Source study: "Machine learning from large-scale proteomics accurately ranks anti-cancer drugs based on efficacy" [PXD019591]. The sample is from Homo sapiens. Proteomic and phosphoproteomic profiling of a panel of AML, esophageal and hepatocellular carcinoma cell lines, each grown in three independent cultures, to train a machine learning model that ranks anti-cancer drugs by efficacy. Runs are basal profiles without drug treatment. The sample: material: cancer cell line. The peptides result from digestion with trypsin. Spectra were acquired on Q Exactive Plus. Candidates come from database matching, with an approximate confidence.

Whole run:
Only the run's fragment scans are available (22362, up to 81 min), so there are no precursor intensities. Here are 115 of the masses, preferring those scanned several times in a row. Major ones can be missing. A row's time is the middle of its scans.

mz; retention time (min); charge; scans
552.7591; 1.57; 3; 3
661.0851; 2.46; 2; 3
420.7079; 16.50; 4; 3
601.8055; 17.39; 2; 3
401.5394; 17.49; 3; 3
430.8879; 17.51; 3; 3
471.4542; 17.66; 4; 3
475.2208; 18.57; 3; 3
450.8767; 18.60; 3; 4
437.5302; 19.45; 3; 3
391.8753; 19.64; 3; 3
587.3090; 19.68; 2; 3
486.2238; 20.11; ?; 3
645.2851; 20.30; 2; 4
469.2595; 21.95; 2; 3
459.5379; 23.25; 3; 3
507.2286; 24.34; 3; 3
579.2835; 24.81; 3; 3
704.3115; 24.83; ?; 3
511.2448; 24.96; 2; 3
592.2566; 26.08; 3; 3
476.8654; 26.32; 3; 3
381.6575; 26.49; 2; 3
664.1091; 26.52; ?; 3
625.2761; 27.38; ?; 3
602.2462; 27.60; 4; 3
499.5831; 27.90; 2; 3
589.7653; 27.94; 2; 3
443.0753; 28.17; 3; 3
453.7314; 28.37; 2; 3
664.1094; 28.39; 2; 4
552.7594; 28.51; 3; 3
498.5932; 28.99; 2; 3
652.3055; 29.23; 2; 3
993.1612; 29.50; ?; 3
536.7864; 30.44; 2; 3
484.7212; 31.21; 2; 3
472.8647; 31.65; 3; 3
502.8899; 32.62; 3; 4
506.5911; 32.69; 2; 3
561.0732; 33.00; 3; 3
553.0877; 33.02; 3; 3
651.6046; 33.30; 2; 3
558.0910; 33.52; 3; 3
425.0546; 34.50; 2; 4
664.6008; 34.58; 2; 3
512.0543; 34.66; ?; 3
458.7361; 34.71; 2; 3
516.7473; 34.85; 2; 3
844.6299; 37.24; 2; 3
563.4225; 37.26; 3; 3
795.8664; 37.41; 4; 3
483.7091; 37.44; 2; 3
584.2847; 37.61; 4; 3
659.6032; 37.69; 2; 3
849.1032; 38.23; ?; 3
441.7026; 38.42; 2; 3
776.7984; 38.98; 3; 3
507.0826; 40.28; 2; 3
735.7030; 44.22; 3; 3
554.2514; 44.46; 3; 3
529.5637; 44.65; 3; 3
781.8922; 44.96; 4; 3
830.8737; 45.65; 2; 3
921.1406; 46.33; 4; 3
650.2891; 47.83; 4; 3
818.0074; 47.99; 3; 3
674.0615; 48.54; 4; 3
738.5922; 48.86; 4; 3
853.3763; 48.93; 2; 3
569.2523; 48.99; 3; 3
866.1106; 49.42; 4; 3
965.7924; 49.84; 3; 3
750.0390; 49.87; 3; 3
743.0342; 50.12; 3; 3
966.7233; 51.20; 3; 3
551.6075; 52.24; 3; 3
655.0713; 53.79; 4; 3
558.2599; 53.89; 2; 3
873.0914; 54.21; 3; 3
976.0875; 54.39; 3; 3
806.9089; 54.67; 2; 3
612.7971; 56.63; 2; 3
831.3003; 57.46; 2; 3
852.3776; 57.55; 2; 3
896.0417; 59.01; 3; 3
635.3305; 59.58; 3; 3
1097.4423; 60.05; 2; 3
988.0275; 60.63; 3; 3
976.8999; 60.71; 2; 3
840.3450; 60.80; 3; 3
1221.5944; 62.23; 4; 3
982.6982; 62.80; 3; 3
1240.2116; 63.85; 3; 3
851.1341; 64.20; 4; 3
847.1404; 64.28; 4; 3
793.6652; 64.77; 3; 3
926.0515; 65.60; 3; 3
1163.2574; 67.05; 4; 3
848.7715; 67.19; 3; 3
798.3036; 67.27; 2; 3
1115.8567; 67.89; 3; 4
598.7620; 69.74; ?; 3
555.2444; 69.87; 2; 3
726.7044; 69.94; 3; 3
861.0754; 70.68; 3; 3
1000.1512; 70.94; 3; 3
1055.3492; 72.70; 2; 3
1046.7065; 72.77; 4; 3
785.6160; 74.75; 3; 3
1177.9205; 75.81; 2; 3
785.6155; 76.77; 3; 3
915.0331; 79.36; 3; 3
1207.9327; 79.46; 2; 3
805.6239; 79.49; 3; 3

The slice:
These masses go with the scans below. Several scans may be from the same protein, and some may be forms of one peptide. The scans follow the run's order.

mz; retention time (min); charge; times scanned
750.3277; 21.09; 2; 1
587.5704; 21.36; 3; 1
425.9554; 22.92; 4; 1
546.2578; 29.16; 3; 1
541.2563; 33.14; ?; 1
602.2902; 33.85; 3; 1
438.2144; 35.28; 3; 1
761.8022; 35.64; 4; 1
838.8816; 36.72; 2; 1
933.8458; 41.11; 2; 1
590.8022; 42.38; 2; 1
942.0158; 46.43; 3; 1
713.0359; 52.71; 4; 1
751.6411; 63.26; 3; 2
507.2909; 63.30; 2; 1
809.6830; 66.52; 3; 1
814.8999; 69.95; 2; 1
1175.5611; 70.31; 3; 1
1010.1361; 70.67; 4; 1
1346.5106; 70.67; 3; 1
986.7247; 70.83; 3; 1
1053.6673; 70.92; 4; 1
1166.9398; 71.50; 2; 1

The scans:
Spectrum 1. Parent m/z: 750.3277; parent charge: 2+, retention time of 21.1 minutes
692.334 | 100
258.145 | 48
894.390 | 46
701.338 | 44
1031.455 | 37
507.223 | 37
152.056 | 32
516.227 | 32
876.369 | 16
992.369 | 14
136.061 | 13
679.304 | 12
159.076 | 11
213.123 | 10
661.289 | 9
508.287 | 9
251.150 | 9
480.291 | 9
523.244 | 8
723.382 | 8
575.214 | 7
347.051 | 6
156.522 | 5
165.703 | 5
Annotation: 523.244 y(5), 992.369 y(9), 159.076 b(2) +SA, 258.145 b(3) +V, 508.287 b(5) +LH, 723.382 b(7) +SQ, 679.304 y(7)-H3PO4, 894.390 y(9)-H3PO4, 1031.455 y(10)-H3PO4, 516.227 y(10)-H3PO4^2+, 480.291 a(5), 701.338 precursor-H3PO4^2+, 251.150 internal LH
Candidate: SAVLHSQS[Phospho]SSSSSR
Confidence: unlikely
Next best: SAVLHSQSS[Phospho]SSSSR [unlikely]; SAVLHSQSSSSS[Phospho]SR [unlikely]
The doubt is over which residue is modified.
From: Chromodomain-helicase-DNA-binding protein 1-like (CHD1L, Q86WJ1), if the peptide is right

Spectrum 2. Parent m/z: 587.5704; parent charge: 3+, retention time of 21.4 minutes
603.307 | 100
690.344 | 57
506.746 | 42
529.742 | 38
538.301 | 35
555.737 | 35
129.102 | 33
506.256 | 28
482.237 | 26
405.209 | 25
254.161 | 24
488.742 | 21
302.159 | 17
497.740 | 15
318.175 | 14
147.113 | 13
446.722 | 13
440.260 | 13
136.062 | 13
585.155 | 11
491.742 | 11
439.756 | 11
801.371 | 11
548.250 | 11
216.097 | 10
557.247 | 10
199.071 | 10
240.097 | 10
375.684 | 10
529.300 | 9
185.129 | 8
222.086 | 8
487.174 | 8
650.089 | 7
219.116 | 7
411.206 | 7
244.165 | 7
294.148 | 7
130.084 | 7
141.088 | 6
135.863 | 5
Annotation: 147.113 y(1) +K, 318.175 y(4) +GGG, 405.209 y(5) +S, 506.256 y(6) +T, 603.307 y(7) +P, 302.159 y(7)^2+, 690.344 y(8) +S, 216.097 b(2) +SQ, 585.155 b(5) +S[Phospho]SD, 129.102 y(1)-H2O, 130.084 y(1)-NH3, 801.371 y(9)-NH3, 529.742 y(11)-NH3^2+, 199.071 b(2)-NH3, 487.174 b(5)-H3PO4
Candidate: SQS[Phospho]SDTEQQSPTSGGGK
Confidence: possible
Next best: SQSS[Phospho]DTEQQSPTSGGGK [unlikely]
The doubt is over which residue is modified.
From: Eukaryotic translation initiation factor 4B (EIF4B, P23588)

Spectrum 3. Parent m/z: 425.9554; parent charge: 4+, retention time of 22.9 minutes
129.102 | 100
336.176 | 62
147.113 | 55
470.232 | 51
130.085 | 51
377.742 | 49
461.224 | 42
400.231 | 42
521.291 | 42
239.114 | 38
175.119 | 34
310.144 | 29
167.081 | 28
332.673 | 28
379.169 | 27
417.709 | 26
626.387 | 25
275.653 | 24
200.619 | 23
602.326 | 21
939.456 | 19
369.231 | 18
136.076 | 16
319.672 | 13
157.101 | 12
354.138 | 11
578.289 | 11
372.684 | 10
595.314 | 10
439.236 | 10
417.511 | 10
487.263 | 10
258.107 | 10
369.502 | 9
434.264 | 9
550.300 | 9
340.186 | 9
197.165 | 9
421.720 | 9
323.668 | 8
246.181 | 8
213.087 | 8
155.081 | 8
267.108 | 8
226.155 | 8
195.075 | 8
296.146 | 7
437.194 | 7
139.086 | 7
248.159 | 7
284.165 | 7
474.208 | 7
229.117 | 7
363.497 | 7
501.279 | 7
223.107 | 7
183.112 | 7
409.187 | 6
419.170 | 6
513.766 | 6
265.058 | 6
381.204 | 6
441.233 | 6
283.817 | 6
Annotation: 147.113 y(1) +K, 246.181 y(2) +V, 434.264 y(4) +ST, 521.291 y(5) +S, 421.720 y(8)^2+ +PSH, 369.502 y(10)^3+ +PS[Phospho], 595.314 b(5), 129.102 y(1)-H2O, 130.085 y(1)-NH3, 340.186 b(3)-NH3, 441.233 b(4)-NH3, 578.289 b(5)-NH3, 381.204 b(7)-H3PO4^2+
Candidate: KIDTHPS[Phospho]PSHSSTVK
Confidence: probable
From: THO complex subunit 2 (THOC2, Q8NI27)

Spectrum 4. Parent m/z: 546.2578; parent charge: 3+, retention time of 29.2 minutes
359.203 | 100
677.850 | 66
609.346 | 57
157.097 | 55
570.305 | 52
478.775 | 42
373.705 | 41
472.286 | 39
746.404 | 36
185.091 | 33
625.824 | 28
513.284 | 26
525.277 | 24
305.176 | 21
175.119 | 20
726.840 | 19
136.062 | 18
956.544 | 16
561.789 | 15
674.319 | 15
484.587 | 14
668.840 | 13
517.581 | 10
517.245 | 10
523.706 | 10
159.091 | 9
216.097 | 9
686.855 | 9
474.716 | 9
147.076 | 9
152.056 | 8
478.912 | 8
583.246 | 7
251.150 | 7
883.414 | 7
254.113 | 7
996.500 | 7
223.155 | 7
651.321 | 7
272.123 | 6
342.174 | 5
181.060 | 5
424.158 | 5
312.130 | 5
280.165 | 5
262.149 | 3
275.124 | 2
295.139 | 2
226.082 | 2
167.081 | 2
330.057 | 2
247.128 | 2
Annotation: 175.119 y(1) +R, 262.149 y(2) +S, 359.203 y(3) +P, 472.286 y(4) +I, 609.346 y(5) +H, 305.176 y(5)^2+, 746.404 y(6) +H, 373.705 y(6)^2+, 956.544 y(8) +PI, 478.775 y(8)^2+, 726.840 y(12)^2+, 517.245 y(13)^3+ +P, 185.091 b(2) +SP, 272.123 b(3) +S, 583.246 b(10)^2+, 342.174 y(3)-NH3, 513.284 y(9)-H3PO4^2+, 570.305 y(10)-H3PO4^2+, 674.319 y(11)-H2O^2+, 677.850 y(12)-H3PO4^2+, 167.081 b(2)-H2O, 254.113 b(3)-H2O, 157.097 a(2), 216.097 internal SQ, 223.155 internal IH-CO, 247.128 internal HH-CO, 251.150 internal IH, 275.124 internal HH, 517.581 y(13)^3+ 13C
Candidate: SPSQNS[Phospho]PIHHIPSR
Confidence: confident
From: Bcl-2-associated transcription factor 1 (BCLAF1, Q9NYF8)

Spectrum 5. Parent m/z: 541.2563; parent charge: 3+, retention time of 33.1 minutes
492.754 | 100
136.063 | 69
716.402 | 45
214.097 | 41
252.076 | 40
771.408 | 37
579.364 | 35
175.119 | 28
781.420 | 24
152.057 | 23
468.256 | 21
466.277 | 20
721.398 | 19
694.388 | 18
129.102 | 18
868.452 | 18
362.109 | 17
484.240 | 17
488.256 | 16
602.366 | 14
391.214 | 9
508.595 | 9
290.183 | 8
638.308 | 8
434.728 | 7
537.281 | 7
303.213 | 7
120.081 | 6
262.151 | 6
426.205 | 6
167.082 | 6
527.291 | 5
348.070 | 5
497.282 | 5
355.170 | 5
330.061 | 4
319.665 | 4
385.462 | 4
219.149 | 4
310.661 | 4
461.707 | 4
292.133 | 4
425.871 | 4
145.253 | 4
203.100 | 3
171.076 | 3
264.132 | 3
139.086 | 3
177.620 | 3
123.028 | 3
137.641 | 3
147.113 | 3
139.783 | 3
Annotation: 175.119 y(1) +R, 303.213 y(2) +K, 466.277 y(3) +Y, 579.364 y(4) +L, 290.183 y(4)^2+, 694.388 y(5) +D, 781.420 y(6) +S, 391.214 y(6)^2+, 868.452 y(7) +S, 434.728 y(7)^2+, 355.170 b(3)-H3PO4, 468.256 b(4)-H3PO4, 508.595 precursor-H3PO4^3+
Candidate: RES[Phospho]LSTSSDLYKR
Confidence: probable
Next best: RESLS[Phospho]TSSDLYKR [unlikely]
The doubt is over which residue is modified.
From: Pumilio homolog 2 (PUM2, Q8TB72)

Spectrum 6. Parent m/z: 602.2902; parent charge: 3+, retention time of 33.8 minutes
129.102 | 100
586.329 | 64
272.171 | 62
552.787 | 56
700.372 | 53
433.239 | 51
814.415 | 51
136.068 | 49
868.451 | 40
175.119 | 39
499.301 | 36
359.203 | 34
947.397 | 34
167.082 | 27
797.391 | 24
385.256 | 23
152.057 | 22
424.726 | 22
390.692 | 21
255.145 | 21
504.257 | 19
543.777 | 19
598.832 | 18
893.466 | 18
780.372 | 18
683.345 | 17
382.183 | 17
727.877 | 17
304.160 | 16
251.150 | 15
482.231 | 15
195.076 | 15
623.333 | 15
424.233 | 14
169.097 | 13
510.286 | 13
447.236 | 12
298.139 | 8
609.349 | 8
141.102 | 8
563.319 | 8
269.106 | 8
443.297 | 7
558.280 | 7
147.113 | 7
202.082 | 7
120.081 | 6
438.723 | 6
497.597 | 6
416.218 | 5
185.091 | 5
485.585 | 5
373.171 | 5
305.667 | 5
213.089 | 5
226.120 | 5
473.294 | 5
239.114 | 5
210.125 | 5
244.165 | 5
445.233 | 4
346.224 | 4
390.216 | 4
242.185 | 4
Annotation: 175.119 y(1) +R, 272.171 y(2) +P, 385.256 y(3) +I, 499.301 y(4) +N, 586.329 y(5) +S, 700.372 y(6) +N, 814.415 y(7) +N, 242.185 b(2) +KL, 510.286 b(4) +MH, 255.145 y(2)-NH3, 683.345 y(6)-NH3, 797.391 y(7)-NH3, 780.372 b(7)-H3PO4, 390.692 b(7)-H3PO4^2+, 893.466 b(8)-H3PO4, 447.236 b(8)-H3PO4^2+, 504.257 b(9)-H3PO4^2+
Candidate: KLMHS[Phospho]NSLNNSNIPR
Confidence: likely
Next best: KLMHSNS[Phospho]LNNSNIPR [unlikely]
The doubt is over which residue is modified.
From: 3',5'-cyclic-AMP phosphodiesterase 4A (PDE4A, P27815)

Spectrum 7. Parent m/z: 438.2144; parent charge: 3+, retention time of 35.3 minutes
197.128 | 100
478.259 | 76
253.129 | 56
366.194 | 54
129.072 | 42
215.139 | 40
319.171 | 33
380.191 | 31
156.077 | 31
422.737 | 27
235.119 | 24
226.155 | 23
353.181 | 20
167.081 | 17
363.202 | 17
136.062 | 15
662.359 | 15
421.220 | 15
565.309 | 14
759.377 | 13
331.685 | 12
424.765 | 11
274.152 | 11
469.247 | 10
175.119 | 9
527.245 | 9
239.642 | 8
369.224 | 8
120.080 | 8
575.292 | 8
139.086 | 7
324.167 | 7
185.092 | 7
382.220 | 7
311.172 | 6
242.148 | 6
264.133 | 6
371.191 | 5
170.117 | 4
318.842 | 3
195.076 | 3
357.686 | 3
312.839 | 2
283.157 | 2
Annotation: 156.077 y(1) +H, 253.129 y(2) +P, 239.642 y(4)^2+ +PK, 565.309 y(5) +S, 283.157 y(5)^2+, 662.359 y(6) +P, 331.685 y(6)^2+, 371.191 b(3) +EIQ, 235.119 y(2)-H2O, 274.152 y(5)-H2O^2+, 366.194 y(7)-H3PO4^2+, 422.737 y(8)-H3PO4^2+, 527.245 y(9)-NH3^2+, 353.181 b(3)-H2O, 215.139 a(2)
Candidate: EIQIS[Phospho]PSPKPH
Confidence: confident
From: F-BAR and double SH3 domains protein 2 (FCHSD2, O94868)

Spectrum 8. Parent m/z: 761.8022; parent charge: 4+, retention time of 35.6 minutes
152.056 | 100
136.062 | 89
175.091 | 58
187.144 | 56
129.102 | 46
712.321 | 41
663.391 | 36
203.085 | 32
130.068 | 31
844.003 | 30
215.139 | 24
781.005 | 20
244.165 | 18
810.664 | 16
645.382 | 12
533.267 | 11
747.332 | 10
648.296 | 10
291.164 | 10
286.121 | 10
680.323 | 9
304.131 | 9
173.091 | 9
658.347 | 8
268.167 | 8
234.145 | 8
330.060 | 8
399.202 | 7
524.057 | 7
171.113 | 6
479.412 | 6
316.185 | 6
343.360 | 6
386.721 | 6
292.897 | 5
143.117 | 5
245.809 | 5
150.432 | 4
Annotation: 234.145 y(2) +SK, 291.164 y(3) +G, 533.267 y(5) +NQ, 648.296 y(6) +D, 203.085 b(2) +MA, 304.131 b(3) +T, 658.347 b(13)^2+, 129.102 y(1)-H2O, 286.121 b(3)-H2O, 399.202 b(4)-H2O, 175.091 a(2), 316.185 internal TLT
Candidate: MATLTSGGEKPNKDLES[Phospho]C[Carbamidomethyl]S[Phospho]DDDNQGSK
Confidence: unlikely
Next best: MATLTS[Phospho]GGEKPNKDLES[Phospho]C[Carbamidomethyl]SDDDNQGSK [unlikely]; MATLTS[Phospho]GGEKPNKDLESC[Carbamidomethyl]S[Phospho]DDDNQGSK [unlikely]; MATLT[Phospho]SGGEKPNKDLES[Phospho]C[Carbamidomethyl]SDDDNQGSK [unlikely]
The doubt is over which residue is modified.
From: G patch domain-containing protein 4 (GPATCH4, Q5T3I0), if the peptide is right

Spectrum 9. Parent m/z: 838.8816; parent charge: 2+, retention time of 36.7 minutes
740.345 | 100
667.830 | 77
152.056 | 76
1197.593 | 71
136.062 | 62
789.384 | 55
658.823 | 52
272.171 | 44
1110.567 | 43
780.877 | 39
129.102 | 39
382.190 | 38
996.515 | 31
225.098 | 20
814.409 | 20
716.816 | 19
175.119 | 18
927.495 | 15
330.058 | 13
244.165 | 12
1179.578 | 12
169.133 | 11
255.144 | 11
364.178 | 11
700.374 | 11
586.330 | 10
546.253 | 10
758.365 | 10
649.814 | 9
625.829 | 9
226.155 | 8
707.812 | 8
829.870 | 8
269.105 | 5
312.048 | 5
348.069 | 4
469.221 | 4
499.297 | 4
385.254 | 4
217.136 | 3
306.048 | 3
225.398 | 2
Annotation: 175.119 y(1) +R, 272.171 y(2) +P, 385.254 y(3) +I, 499.297 y(4) +N, 586.330 y(5) +S, 700.374 y(6) +N, 814.409 y(7) +N, 927.495 y(8) +L, 716.816 y(12)^2+, 382.190 b(3) +LMH, 469.221 b(4) +S, 255.144 y(2)-NH3, 996.515 y(9)-H3PO4, 1110.567 y(10)-H3PO4, 1197.593 y(11)-H3PO4, 667.830 y(12)-H3PO4^2+, 707.812 y(12)-H2O^2+, 364.178 b(3)-H2O, 217.136 a(2), 829.870 precursor-H2O^2+, 225.098 internal HS, 269.105 internal MH
Candidate: LMHSNS[Phospho]LNNSNIPR
Confidence: confident
From: 3',5'-cyclic-AMP phosphodiesterase 4A (PDE4A, P27815)

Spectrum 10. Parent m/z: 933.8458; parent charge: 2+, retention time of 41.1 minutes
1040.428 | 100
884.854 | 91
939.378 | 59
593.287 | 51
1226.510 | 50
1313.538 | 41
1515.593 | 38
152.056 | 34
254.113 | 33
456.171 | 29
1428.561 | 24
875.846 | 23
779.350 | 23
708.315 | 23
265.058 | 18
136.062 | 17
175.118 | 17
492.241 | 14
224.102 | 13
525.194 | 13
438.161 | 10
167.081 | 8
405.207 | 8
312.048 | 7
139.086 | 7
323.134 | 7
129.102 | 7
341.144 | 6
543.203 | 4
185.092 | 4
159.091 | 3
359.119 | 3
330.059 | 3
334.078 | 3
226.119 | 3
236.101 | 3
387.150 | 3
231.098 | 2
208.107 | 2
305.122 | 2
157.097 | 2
Annotation: 175.118 y(1) +R, 405.207 y(3) +TE, 492.241 y(4) +S, 593.287 y(5) +T, 708.315 y(6) +D, 779.350 y(7) +A, 939.378 y(8) +C[Carbamidomethyl], 1040.428 y(9) +T, 1226.510 y(10) +W, 1313.538 y(11) +S, 1428.561 y(12) +D, 1515.593 y(13) +S, 265.058 b(2) +S[Phospho]P, 167.081 b(2)-H3PO4, 254.113 b(3)-H3PO4, 334.078 b(3)-H2O, 341.144 b(4)-H3PO4, 456.171 b(5)-H3PO4, 543.203 b(6)-H3PO4, 884.854 precursor-H3PO4^2+, 157.097 internal PS-CO, 185.092 internal PS, 231.098 internal TE, 387.150 internal PSSD, 159.091 immonium W
Candidate: S[Phospho]PSSDSWTC[Carbamidomethyl]ADTSTER
Confidence: probable
From: ADP-ribosylation factor GTPase-activating protein 1 (ARFGAP1, Q8N6T3)

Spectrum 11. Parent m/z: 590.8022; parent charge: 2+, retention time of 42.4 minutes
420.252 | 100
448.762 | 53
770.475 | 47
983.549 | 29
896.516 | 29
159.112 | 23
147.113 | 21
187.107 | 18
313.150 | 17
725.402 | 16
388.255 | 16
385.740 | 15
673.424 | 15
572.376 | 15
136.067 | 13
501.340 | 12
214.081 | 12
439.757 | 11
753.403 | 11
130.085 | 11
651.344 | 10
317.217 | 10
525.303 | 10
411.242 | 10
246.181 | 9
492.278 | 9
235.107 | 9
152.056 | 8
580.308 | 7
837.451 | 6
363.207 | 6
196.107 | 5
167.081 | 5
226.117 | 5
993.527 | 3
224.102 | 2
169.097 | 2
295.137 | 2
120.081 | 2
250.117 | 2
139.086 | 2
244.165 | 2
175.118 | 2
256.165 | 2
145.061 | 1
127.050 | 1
Annotation: 147.113 y(1) +K, 246.181 y(2) +V, 317.217 y(3) +A, 388.255 y(4) +A, 501.340 y(5) +L, 572.376 y(6) +A, 673.424 y(7) +T, 770.475 y(8) +P, 385.740 y(8)^2+, 187.107 b(2) +VS, 130.085 y(1)-NH3, 420.252 y(9)-H3PO4^2+, 896.516 y(10)-H3PO4, 448.762 y(10)-H3PO4^2+, 983.549 y(11)-H3PO4, 492.278 y(11)-H3PO4^2+, 169.097 b(2)-H2O, 226.117 b(3)-H2O, 313.150 b(4)-H3PO4, 837.451 b(10)-H3PO4, 159.112 a(2), 127.050 internal SG-H2O, 145.061 internal SG, 256.165 internal ALA, 525.303 internal PTALAA
Candidate: VSGS[Phospho]PTALAAVK
Confidence: confident
From: Transcriptional regulator QRICH1 (QRICH1, Q2TAL8)

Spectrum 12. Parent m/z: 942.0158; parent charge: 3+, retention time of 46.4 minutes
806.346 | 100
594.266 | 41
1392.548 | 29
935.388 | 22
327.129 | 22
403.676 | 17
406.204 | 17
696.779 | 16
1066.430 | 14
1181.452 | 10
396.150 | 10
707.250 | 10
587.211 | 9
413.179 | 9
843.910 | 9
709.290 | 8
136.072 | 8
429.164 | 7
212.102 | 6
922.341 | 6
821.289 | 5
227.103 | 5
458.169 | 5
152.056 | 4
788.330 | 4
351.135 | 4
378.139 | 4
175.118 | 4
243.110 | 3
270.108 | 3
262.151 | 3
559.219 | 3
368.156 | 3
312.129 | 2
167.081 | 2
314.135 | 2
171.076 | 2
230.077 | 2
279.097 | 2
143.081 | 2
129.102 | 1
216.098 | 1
Annotation: 175.118 y(1) +R, 262.151 y(2) +S, 406.204 y(4) +GS, 594.266 y(6) +GM, 709.290 y(7) +D, 806.346 y(8) +P, 403.676 y(8)^2+, 935.388 y(9) +E, 1066.430 y(10) +M, 1181.452 y(11) +D, 1392.548 y(13) +PN, 696.779 y(13)^2+, 243.110 b(2) +QN, 788.330 y(8)-H2O, 312.129 b(3)-H2O, 413.179 b(4)-H3PO4, 212.102 internal PN, 216.098 internal NT, 227.103 internal PE, 230.077 internal DN, 270.108 internal PDG, 279.097 internal DY, 314.135 internal PES, 327.129 internal PND, 429.164 internal PESD, 458.169 internal PNDM, 587.211 internal PNDME, 707.250 internal PESDYD
Candidate: QNST[Phospho]PESDYDNTPNDMEPDGMGSSR
Confidence: possible
Next best: QNS[Phospho]TPESDYDNTPNDMEPDGMGSSR [unlikely]; QNSTPES[Phospho]DYDNTPNDMEPDGMGSSR [unlikely]; QNSTPESDYDNT[Phospho]PNDMEPDGMGSSR [unlikely]
The doubt is over which residue is modified.
From: ARF GTPase-activating protein GIT2 (GIT2, Q14161)

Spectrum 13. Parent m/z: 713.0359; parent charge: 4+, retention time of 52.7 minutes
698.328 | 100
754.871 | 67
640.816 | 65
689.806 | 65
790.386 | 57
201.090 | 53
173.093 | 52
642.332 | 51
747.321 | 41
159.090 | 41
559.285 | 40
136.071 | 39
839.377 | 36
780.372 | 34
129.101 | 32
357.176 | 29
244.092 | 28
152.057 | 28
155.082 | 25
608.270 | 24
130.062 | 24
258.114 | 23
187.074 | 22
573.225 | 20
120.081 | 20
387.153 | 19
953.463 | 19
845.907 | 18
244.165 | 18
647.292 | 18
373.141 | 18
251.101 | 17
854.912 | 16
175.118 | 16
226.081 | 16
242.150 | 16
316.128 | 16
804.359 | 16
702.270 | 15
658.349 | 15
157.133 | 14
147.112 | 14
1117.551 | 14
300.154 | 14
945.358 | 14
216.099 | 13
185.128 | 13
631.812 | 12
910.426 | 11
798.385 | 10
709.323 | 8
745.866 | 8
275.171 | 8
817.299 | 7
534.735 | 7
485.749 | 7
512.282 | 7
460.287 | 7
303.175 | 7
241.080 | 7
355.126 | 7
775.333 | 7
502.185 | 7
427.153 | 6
Annotation: 147.112 y(1) +K, 275.171 y(2) +Q, 460.287 y(4) +GK, 201.090 b(2) +AE, 387.153 b(4) +GE, 573.225 b(5) +W, 702.270 b(6) +E, 817.299 b(7) +D, 945.358 b(8) +Q, 129.101 y(1)-H2O, 658.349 y(6)-H3PO4, 534.735 y(9)-H3PO4^2+, 608.270 y(10)-H3PO4^2+, 689.806 y(11)-H3PO4^2+, 747.321 y(12)-H3PO4^2+, 839.377 y(14)-H3PO4^2+, 173.093 a(2), 300.154 internal ALD, 120.081 immonium F, 159.090 immonium W
Candidate: AEGEWEDQEALDYFS[Phospho]DKES[Phospho]GKQK
Confidence: probable
From: Bcl-2-associated transcription factor 1 (BCLAF1, Q9NYF8)

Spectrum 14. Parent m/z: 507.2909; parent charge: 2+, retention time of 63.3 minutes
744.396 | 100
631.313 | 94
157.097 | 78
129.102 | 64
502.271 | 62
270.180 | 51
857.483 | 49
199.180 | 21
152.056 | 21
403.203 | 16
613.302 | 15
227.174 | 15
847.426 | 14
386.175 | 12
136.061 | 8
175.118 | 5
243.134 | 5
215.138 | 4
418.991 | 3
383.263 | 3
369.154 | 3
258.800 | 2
Annotation: 175.118 y(1) +R, 403.203 y(3) +NN, 502.271 y(4) +V, 631.313 y(5) +E, 744.396 y(6) +L, 857.483 y(7) +L, 157.097 b(1) +[Carbamyl]-I, 270.180 b(2) +L, 383.263 b(3) +L, 386.175 y(3)-NH3, 613.302 y(5)-H2O, 129.102 a(1), 199.180 internal LL-CO, 215.138 internal LE-CO, 227.174 internal LL, 243.134 internal LE
Candidate: [Carbamyl]-ILLEVNNR
Confidence: probable
From: Actin-related protein 2/3 complex subunit 2 (ARPC2, O15144)

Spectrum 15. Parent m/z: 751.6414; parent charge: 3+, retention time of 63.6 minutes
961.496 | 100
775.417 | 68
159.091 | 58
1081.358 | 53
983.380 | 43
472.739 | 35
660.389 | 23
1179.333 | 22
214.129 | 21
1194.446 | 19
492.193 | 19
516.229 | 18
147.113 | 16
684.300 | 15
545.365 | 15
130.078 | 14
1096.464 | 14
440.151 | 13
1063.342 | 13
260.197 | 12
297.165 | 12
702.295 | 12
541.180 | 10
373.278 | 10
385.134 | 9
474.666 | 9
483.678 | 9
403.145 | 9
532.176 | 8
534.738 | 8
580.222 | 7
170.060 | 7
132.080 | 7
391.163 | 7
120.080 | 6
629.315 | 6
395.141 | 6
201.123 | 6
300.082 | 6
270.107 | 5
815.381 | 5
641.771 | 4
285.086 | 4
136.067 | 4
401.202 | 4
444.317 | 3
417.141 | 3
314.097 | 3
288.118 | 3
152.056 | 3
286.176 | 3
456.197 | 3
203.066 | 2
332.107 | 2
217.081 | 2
Annotation: 147.113 y(1) +K, 260.197 y(2) +I, 373.278 y(3) +L, 444.317 y(4) +A, 545.365 y(5) +T, 660.389 y(6) +D, 775.417 y(7) +D, 961.496 y(8) +W, 214.129 b(2) +RG, 395.141 b(3) +T[Phospho], 580.222 b(5) +GQ, 1179.333 b(10), 472.739 y(8)-NH3^2+, 297.165 b(3)-H3PO4, 684.300 b(7)-H3PO4, 440.151 b(8)-H2O^2+, 1081.358 b(10)-H3PO4, 541.180 b(10)-H3PO4^2+, 1194.446 b(11)-H3PO4, 203.066 internal SD, 217.081 internal DT, 270.107 internal DTA-H2O, 286.176 internal TAL, 288.118 internal DTA, 314.097 internal DDT-H2O, 332.107 internal DDT, 401.202 internal DTAL, 403.145 internal DDTA, 417.141 internal WDD, 159.091 immonium W
Candidate: RGT[Phospho]GQSDDS[Phospho]DIWDDTALIK
Confidence: likely
Next best: RGT[Phospho]GQS[Phospho]DDSDIWDDTALIK [unlikely]
The doubt is over which residue is modified.
From: Survival motor neuron protein (SMN1, Q16637)

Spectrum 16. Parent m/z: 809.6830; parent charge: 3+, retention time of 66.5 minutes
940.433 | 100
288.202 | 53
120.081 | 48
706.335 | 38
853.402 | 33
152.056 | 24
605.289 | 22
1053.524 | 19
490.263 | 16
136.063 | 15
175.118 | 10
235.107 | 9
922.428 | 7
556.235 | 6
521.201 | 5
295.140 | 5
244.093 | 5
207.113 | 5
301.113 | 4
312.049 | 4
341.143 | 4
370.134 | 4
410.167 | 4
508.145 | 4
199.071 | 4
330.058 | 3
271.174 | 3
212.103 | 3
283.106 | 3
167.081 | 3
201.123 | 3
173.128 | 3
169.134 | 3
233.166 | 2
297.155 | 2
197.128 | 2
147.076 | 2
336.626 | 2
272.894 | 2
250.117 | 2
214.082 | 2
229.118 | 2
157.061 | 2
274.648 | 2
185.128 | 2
Annotation: 175.118 y(1) +R, 288.202 y(2) +L, 490.263 y(4) +SD, 605.289 y(5) +D, 706.335 y(6) +T, 853.402 y(7) +F, 940.433 y(8) +S, 1053.524 y(9) +L, 271.174 y(2)-NH3, 922.428 y(8)-H2O, 157.061 b(2)-H2O, 244.093 b(3)-H2O, 301.113 b(4)-H2O, 147.076 a(2), 173.128 internal LS-CO, 201.123 internal LS, 207.113 internal SF-CO, 229.118 internal DL, 235.107 internal SF, 341.143 internal PQD, 508.145 internal S[Phospho]PQD, 120.081 immonium F
Candidate: SSSGSSVQS[Phospho]PQDFLSFTDSDLR
Confidence: possible
Next best: SS[Phospho]SGSSVQSPQDFLSFTDSDLR [unlikely]; SSSGSS[Phospho]VQSPQDFLSFTDSDLR [unlikely]; S[Phospho]SSGSSVQSPQDFLSFTDSDLR [unlikely]
The doubt is over which residue is modified.
From: Protein AF-10 (MLLT10, P55197), if the peptide is right

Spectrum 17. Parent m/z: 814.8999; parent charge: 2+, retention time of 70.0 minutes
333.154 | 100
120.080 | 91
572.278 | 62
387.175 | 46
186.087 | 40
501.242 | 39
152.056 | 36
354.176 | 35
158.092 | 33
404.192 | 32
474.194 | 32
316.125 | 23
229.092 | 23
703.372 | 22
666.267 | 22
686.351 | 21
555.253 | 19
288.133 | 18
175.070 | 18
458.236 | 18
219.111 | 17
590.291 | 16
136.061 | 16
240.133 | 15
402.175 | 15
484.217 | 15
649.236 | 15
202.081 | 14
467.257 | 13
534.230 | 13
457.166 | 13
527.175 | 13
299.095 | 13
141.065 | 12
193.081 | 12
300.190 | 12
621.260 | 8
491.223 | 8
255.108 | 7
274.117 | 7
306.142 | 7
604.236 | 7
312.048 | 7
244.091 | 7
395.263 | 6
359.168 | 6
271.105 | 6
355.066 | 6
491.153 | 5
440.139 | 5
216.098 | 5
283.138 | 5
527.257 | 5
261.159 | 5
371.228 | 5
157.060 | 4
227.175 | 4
Annotation: 193.081 y(2) +SS, 666.267 y(7), 186.087 b(2) +NA, 333.154 b(3) +F, 404.192 b(4) +A, 491.223 b(5) +S, 590.291 b(6) +V, 703.372 b(7) +I, 175.070 y(2)-H2O, 649.236 y(7)-NH3, 316.125 b(3)-NH3, 474.194 b(5)-NH3, 572.278 b(6)-H2O, 686.351 b(7)-NH3, 158.092 a(2), 202.081 internal NS, 216.098 internal TN, 219.111 internal AF, 227.175 internal IL, 229.092 internal NN, 261.159 internal LF, 288.133 internal FAS-H2O, 300.190 internal SVI, 306.142 internal FAS, 371.228 internal ASVI, 120.080 immonium F
Candidate: NAFASVILFGTNNSSS
Confidence: confident
From: Elongation factor 1-gamma (EEF1G, P26641)

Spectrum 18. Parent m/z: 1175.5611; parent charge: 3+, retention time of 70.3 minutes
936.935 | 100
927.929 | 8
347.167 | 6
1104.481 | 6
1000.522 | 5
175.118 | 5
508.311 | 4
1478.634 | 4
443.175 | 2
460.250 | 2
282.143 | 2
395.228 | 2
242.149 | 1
Annotation: 175.118 y(1) +R, 347.167 y(3) +GD, 460.250 y(4) +I, 1104.481 y(10), 1478.634 y(13) +LTC[Carbamidomethyl], 936.935 y(17)^2+, 927.929 y(17)-H2O^2+, 242.149 internal LQ, 282.143 internal PPS, 395.228 internal IPPS, 443.175 internal PSEE, 508.311 internal PPSLL
Candidate: SLDPSEEPVDEVLQIPPSLLTC[Carbamidomethyl]GGC[Carbamidomethyl]QQNIGDR selected as M+1
Confidence: possible
From: Isoform 3 of Rhombotin-2 (LMO2, P25791-3) (or a close relative), if the peptide is right

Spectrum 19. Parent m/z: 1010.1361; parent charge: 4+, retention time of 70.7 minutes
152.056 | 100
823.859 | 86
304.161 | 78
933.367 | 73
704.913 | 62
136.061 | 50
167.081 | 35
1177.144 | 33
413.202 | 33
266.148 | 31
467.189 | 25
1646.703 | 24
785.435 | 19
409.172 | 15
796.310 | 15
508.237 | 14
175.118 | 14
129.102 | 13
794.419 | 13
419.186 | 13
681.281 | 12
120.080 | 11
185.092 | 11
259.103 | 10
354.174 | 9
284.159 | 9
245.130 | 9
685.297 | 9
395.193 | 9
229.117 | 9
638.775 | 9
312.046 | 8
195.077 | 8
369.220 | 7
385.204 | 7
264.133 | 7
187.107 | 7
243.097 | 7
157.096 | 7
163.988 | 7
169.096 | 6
Annotation: 175.118 y(1) +R, 304.161 y(2) +E, 419.186 y(3) +D, 681.281 y(5) +FD, 796.310 y(6) +D, 933.367 y(7) +H, 467.189 y(7)^2+, 638.775 y(10)^2+ +MLV, 1646.703 y(14), 823.859 y(14)^2+, 243.097 b(2) +[Acetyl]-AE, 409.172 b(4)-H3PO4, 508.237 b(5)-H3PO4, 157.096 internal PS-CO, 167.081 internal PS-H2O, 185.092 internal PS, 229.117 internal VE, 245.130 internal ML, 120.080 immonium F
Candidate: [Acetyl]-AEPS[Phospho]VESSS[Phospho]PGGSATSDDHEFDPSADMLVHDFDDER
Confidence: unlikely
Next best: [Acetyl]-AEPSVESSS[Phospho]PGGSATS[Phospho]DDHEFDPSADMLVHDFDDER [unlikely]; [Acetyl]-AEPSVESSS[Phospho]PGGS[Phospho]ATSDDHEFDPSADMLVHDFDDER [unlikely]; [Acetyl]-AEPSVESS[Phospho]S[Phospho]PGGSATSDDHEFDPSADMLVHDFDDER [unlikely]
The doubt is over which residue is modified.
From: Mesoderm induction early response protein 1 (MIER1, Q8N108), if the peptide is right

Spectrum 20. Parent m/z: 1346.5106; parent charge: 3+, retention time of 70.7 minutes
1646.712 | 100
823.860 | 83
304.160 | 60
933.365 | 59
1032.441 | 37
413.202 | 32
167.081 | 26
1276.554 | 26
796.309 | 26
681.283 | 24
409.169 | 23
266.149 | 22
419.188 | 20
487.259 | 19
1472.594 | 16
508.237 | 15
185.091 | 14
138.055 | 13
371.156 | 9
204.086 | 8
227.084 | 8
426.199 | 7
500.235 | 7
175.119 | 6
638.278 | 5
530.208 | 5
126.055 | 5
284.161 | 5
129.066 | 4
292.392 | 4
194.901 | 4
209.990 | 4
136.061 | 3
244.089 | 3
Annotation: 175.119 y(1) +R, 304.160 y(2) +E, 419.188 y(3) +D, 681.283 y(5) +FD, 796.309 y(6) +D, 933.365 y(7) +H, 1032.441 y(8) +V, 1276.554 y(10) +ML, 1646.712 y(14), 823.860 y(14)^2+, 1472.594 y(27)-H3PO4^2+, 409.169 b(4)-H2O, 508.237 b(5)-H2O, 167.081 internal PS-H2O, 185.091 internal PS, 266.149 internal PSV-H2O, 284.161 internal PSV, 371.156 internal DPSA, 413.202 internal EPSV, 500.235 internal PSVES
Candidate: [Acetyl]-AEPSVESSS[Phospho]PGGSATS[Phospho]DDHEFDPSADMLVHDFDDER
Confidence: unlikely
Next best: [Acetyl]-AEPSVESSS[Phospho]PGGS[Phospho]ATSDDHEFDPSADMLVHDFDDER [unlikely]; [Acetyl]-AEPS[Phospho]VESSSPGGSATS[Phospho]DDHEFDPSADMLVHDFDDER [unlikely]; [Acetyl]-AEPS[Phospho]VESSSPGGS[Phospho]ATSDDHEFDPSADMLVHDFDDER [unlikely]
The doubt is over which residue is modified.
From: Mesoderm induction early response protein 1 (MIER1, Q8N108), if the peptide is right

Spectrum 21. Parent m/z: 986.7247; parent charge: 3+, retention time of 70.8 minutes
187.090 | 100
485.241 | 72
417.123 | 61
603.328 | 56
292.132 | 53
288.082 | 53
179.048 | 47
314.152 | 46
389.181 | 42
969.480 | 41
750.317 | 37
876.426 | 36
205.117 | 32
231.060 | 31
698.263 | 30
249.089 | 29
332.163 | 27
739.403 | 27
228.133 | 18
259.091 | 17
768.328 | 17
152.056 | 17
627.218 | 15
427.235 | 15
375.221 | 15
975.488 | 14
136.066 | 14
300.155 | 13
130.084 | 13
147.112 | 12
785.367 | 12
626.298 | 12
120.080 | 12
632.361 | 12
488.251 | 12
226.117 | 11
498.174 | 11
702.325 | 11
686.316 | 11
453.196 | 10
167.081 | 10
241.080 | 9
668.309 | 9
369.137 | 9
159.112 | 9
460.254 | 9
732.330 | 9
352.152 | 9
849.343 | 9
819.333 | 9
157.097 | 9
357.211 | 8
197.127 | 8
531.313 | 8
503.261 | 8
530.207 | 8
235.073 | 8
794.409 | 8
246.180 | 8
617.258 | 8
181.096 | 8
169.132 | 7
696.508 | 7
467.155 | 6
Annotation: 205.117 y(2) +SV, 352.152 y(3) +M[Oxidation], 453.196 y(4) +T, 768.328 y(7) +PSM, 231.060 b(2) +DD, 288.082 b(3) +G, 417.123 b(4) +E, 530.207 b(5) +L, 750.317 y(7)-H2O, 228.133 internal LGG, 300.155 internal GEL, 120.080 immonium F
Candidate: DDGELGGNFLHSFQNDNYS[Phospho]PSMTM[Oxidation]SV
Confidence: likely
Next best: DDGELGGNFLHSFQNDNY[Phospho]SPSMTM[Oxidation]SV [unlikely]; DDGELGGNFLHS[Phospho]FQNDNYSPSMTM[Oxidation]SV [unlikely]
The doubt is over which residue is modified.
From: Single-stranded DNA-binding protein 3 (SSBP3, Q9BWW4)

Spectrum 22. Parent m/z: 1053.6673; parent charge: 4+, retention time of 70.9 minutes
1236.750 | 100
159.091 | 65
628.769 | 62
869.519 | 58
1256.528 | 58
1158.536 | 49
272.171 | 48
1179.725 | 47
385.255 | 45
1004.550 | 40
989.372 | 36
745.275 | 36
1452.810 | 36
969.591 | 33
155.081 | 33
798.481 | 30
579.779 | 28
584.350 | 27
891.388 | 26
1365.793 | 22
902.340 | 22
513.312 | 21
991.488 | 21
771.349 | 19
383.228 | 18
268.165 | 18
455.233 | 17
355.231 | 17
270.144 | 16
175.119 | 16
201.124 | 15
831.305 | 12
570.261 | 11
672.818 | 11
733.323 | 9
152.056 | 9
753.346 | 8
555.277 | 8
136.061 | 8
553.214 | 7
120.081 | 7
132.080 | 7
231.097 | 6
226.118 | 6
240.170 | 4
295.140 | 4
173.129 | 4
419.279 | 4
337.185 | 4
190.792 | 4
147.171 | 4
Annotation: 175.119 y(1) +R, 272.171 y(2) +P, 553.214 y(4) +NS[Phospho], 831.305 y(6) +YD, 902.340 y(7) +A, 989.372 y(8) +S, 1256.528 y(11) +PGL, 628.769 y(11)^2+, 745.275 b(6), 455.233 y(4)-H3PO4, 570.261 y(5)-H3PO4, 733.323 y(6)-H3PO4, 891.388 y(8)-H3PO4, 579.779 y(11)-H3PO4^2+, 672.818 y(12)-H3PO4^2+, 155.081 internal PG, 173.129 internal LS-CO, 201.124 internal LS, 268.165 internal PGL, 120.081 immonium F, 159.091 immonium W
Candidate: DTFEHDPSES[Phospho]IDEFNKSSATS[Phospho]GDIWPGLSAYDNS[Phospho]PR
Confidence: unlikely
Next best: DTFEHDPS[Phospho]ES[Phospho]IDEFNKSSATSGDIWPGLSAYDNS[Phospho]PR [unlikely]; DTFEHDPSES[Phospho]IDEFNKSS[Phospho]ATSGDIWPGLSAYDNS[Phospho]PR [unlikely]; DTFEHDPSES[Phospho]IDEFNKS[Phospho]SATSGDIWPGLSAYDNS[Phospho]PR [unlikely]
The doubt is over which residue is modified.
From: Bcl-2-associated transcription factor 1 (BCLAF1, Q9NYF8), if the peptide is right

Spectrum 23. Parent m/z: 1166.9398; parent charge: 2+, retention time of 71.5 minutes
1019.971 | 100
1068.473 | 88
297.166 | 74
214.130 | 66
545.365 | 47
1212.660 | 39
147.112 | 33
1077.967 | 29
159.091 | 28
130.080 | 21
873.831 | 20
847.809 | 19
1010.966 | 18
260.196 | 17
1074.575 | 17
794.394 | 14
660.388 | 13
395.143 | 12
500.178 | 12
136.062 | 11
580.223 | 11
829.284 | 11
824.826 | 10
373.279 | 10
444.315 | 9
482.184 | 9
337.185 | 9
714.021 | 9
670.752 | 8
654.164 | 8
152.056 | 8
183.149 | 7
Annotation: 147.112 y(1) +K, 260.196 y(2) +I, 373.279 y(3) +L, 444.315 y(4) +A, 545.365 y(5) +T, 660.388 y(6) +D, 1074.575 y(9) +IWD, 214.130 b(2) +RG, 395.143 b(3) +T[Phospho], 580.223 b(5) +GQ, 297.166 b(3)-H3PO4, 159.091 immonium W
Candidate: RGT[Phospho]GQS[Phospho]DDS[Phospho]DIWDDTALIK
Confidence: probable
From: Survival motor neuron protein (SMN1, Q16637)

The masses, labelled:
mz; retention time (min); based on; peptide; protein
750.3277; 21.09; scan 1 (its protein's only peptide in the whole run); SAVLHSQS[Phospho]SSSSSR (only a guess); CHD1L, if the peptide is right (rests on one peptide)
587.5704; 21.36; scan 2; SQS[Phospho]SDTEQQSPTSGGGK (site uncertain); EIF4B
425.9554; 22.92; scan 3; KIDTHPS[Phospho]PSHSSTVK; THOC2
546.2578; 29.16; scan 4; SPSQNS[Phospho]PIHHIPSR; BCLAF1
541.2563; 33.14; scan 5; RES[Phospho]LSTSSDLYKR (site uncertain); PUM2
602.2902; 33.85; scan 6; KLMHS[Phospho]NSLNNSNIPR (site uncertain); PDE4A
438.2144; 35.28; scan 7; EIQIS[Phospho]PSPKPH; FCHSD2
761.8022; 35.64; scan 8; MATLTSGGEKPNKDLES[Phospho]C[Carbamidomethyl]S[Phospho]DDDNQGSK (only a guess); GPATCH4, if the peptide is right
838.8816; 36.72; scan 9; LMHSNS[Phospho]LNNSNIPR; PDE4A
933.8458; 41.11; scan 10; S[Phospho]PSSDSWTC[Carbamidomethyl]ADTSTER; ARFGAP1
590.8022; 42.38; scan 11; VSGS[Phospho]PTALAAVK; QRICH1
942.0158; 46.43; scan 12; QNST[Phospho]PESDYDNTPNDMEPDGMGSSR (site uncertain); GIT2
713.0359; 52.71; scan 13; AEGEWEDQEALDYFS[Phospho]DKES[Phospho]GKQK; BCLAF1
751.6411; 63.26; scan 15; RGT[Phospho]GQSDDS[Phospho]DIWDDTALIK (site uncertain); SMN1
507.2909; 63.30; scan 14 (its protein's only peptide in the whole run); [Carbamyl]-ILLEVNNR; ARPC2 (rests on one peptide)
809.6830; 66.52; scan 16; SSSGSSVQS[Phospho]PQDFLSFTDSDLR (only a guess); MLLT10, if the peptide is right
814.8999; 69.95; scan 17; NAFASVILFGTNNSSS; EEF1G
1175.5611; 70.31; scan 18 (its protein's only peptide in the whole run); SLDPSEEPVDEVLQIPPSLLTC[Carbamidomethyl]GGC[Carbamidomethyl]QQNIGDR selected as M+1 (uncertain); LMO2 (or a close relative), if the peptide is right (rests on one peptide)
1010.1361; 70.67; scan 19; [Acetyl]-AEPS[Phospho]VESSS[Phospho]PGGSATSDDHEFDPSADMLVHDFDDER (only a guess); MIER1, if the peptide is right
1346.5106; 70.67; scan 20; [Acetyl]-AEPSVESSS[Phospho]PGGSATS[Phospho]DDHEFDPSADMLVHDFDDER (only a guess); MIER1, if the peptide is right
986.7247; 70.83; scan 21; DDGELGGNFLHSFQNDNYS[Phospho]PSMTM[Oxidation]SV (site uncertain); SSBP3
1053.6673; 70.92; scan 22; DTFEHDPSES[Phospho]IDEFNKSSATS[Phospho]GDIWPGLSAYDNS[Phospho]PR (only a guess); BCLAF1, if the peptide is right
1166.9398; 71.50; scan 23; RGT[Phospho]GQS[Phospho]DDS[Phospho]DIWDDTALIK; SMN1

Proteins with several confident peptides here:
- Scans 4 and 13: 2 peptides of Bcl-2-associated transcription factor 1 (BCLAF1, Q9NYF8). These scans cover residues 285-298 and 371-393 of its 920 residues. Scan 22 may belong here too.
- Scans 6 and 9: 2 peptides of 3',5'-cyclic-AMP phosphodiesterase 4A (PDE4A, P27815). These scans cover residues 340-354 of its 886 residues.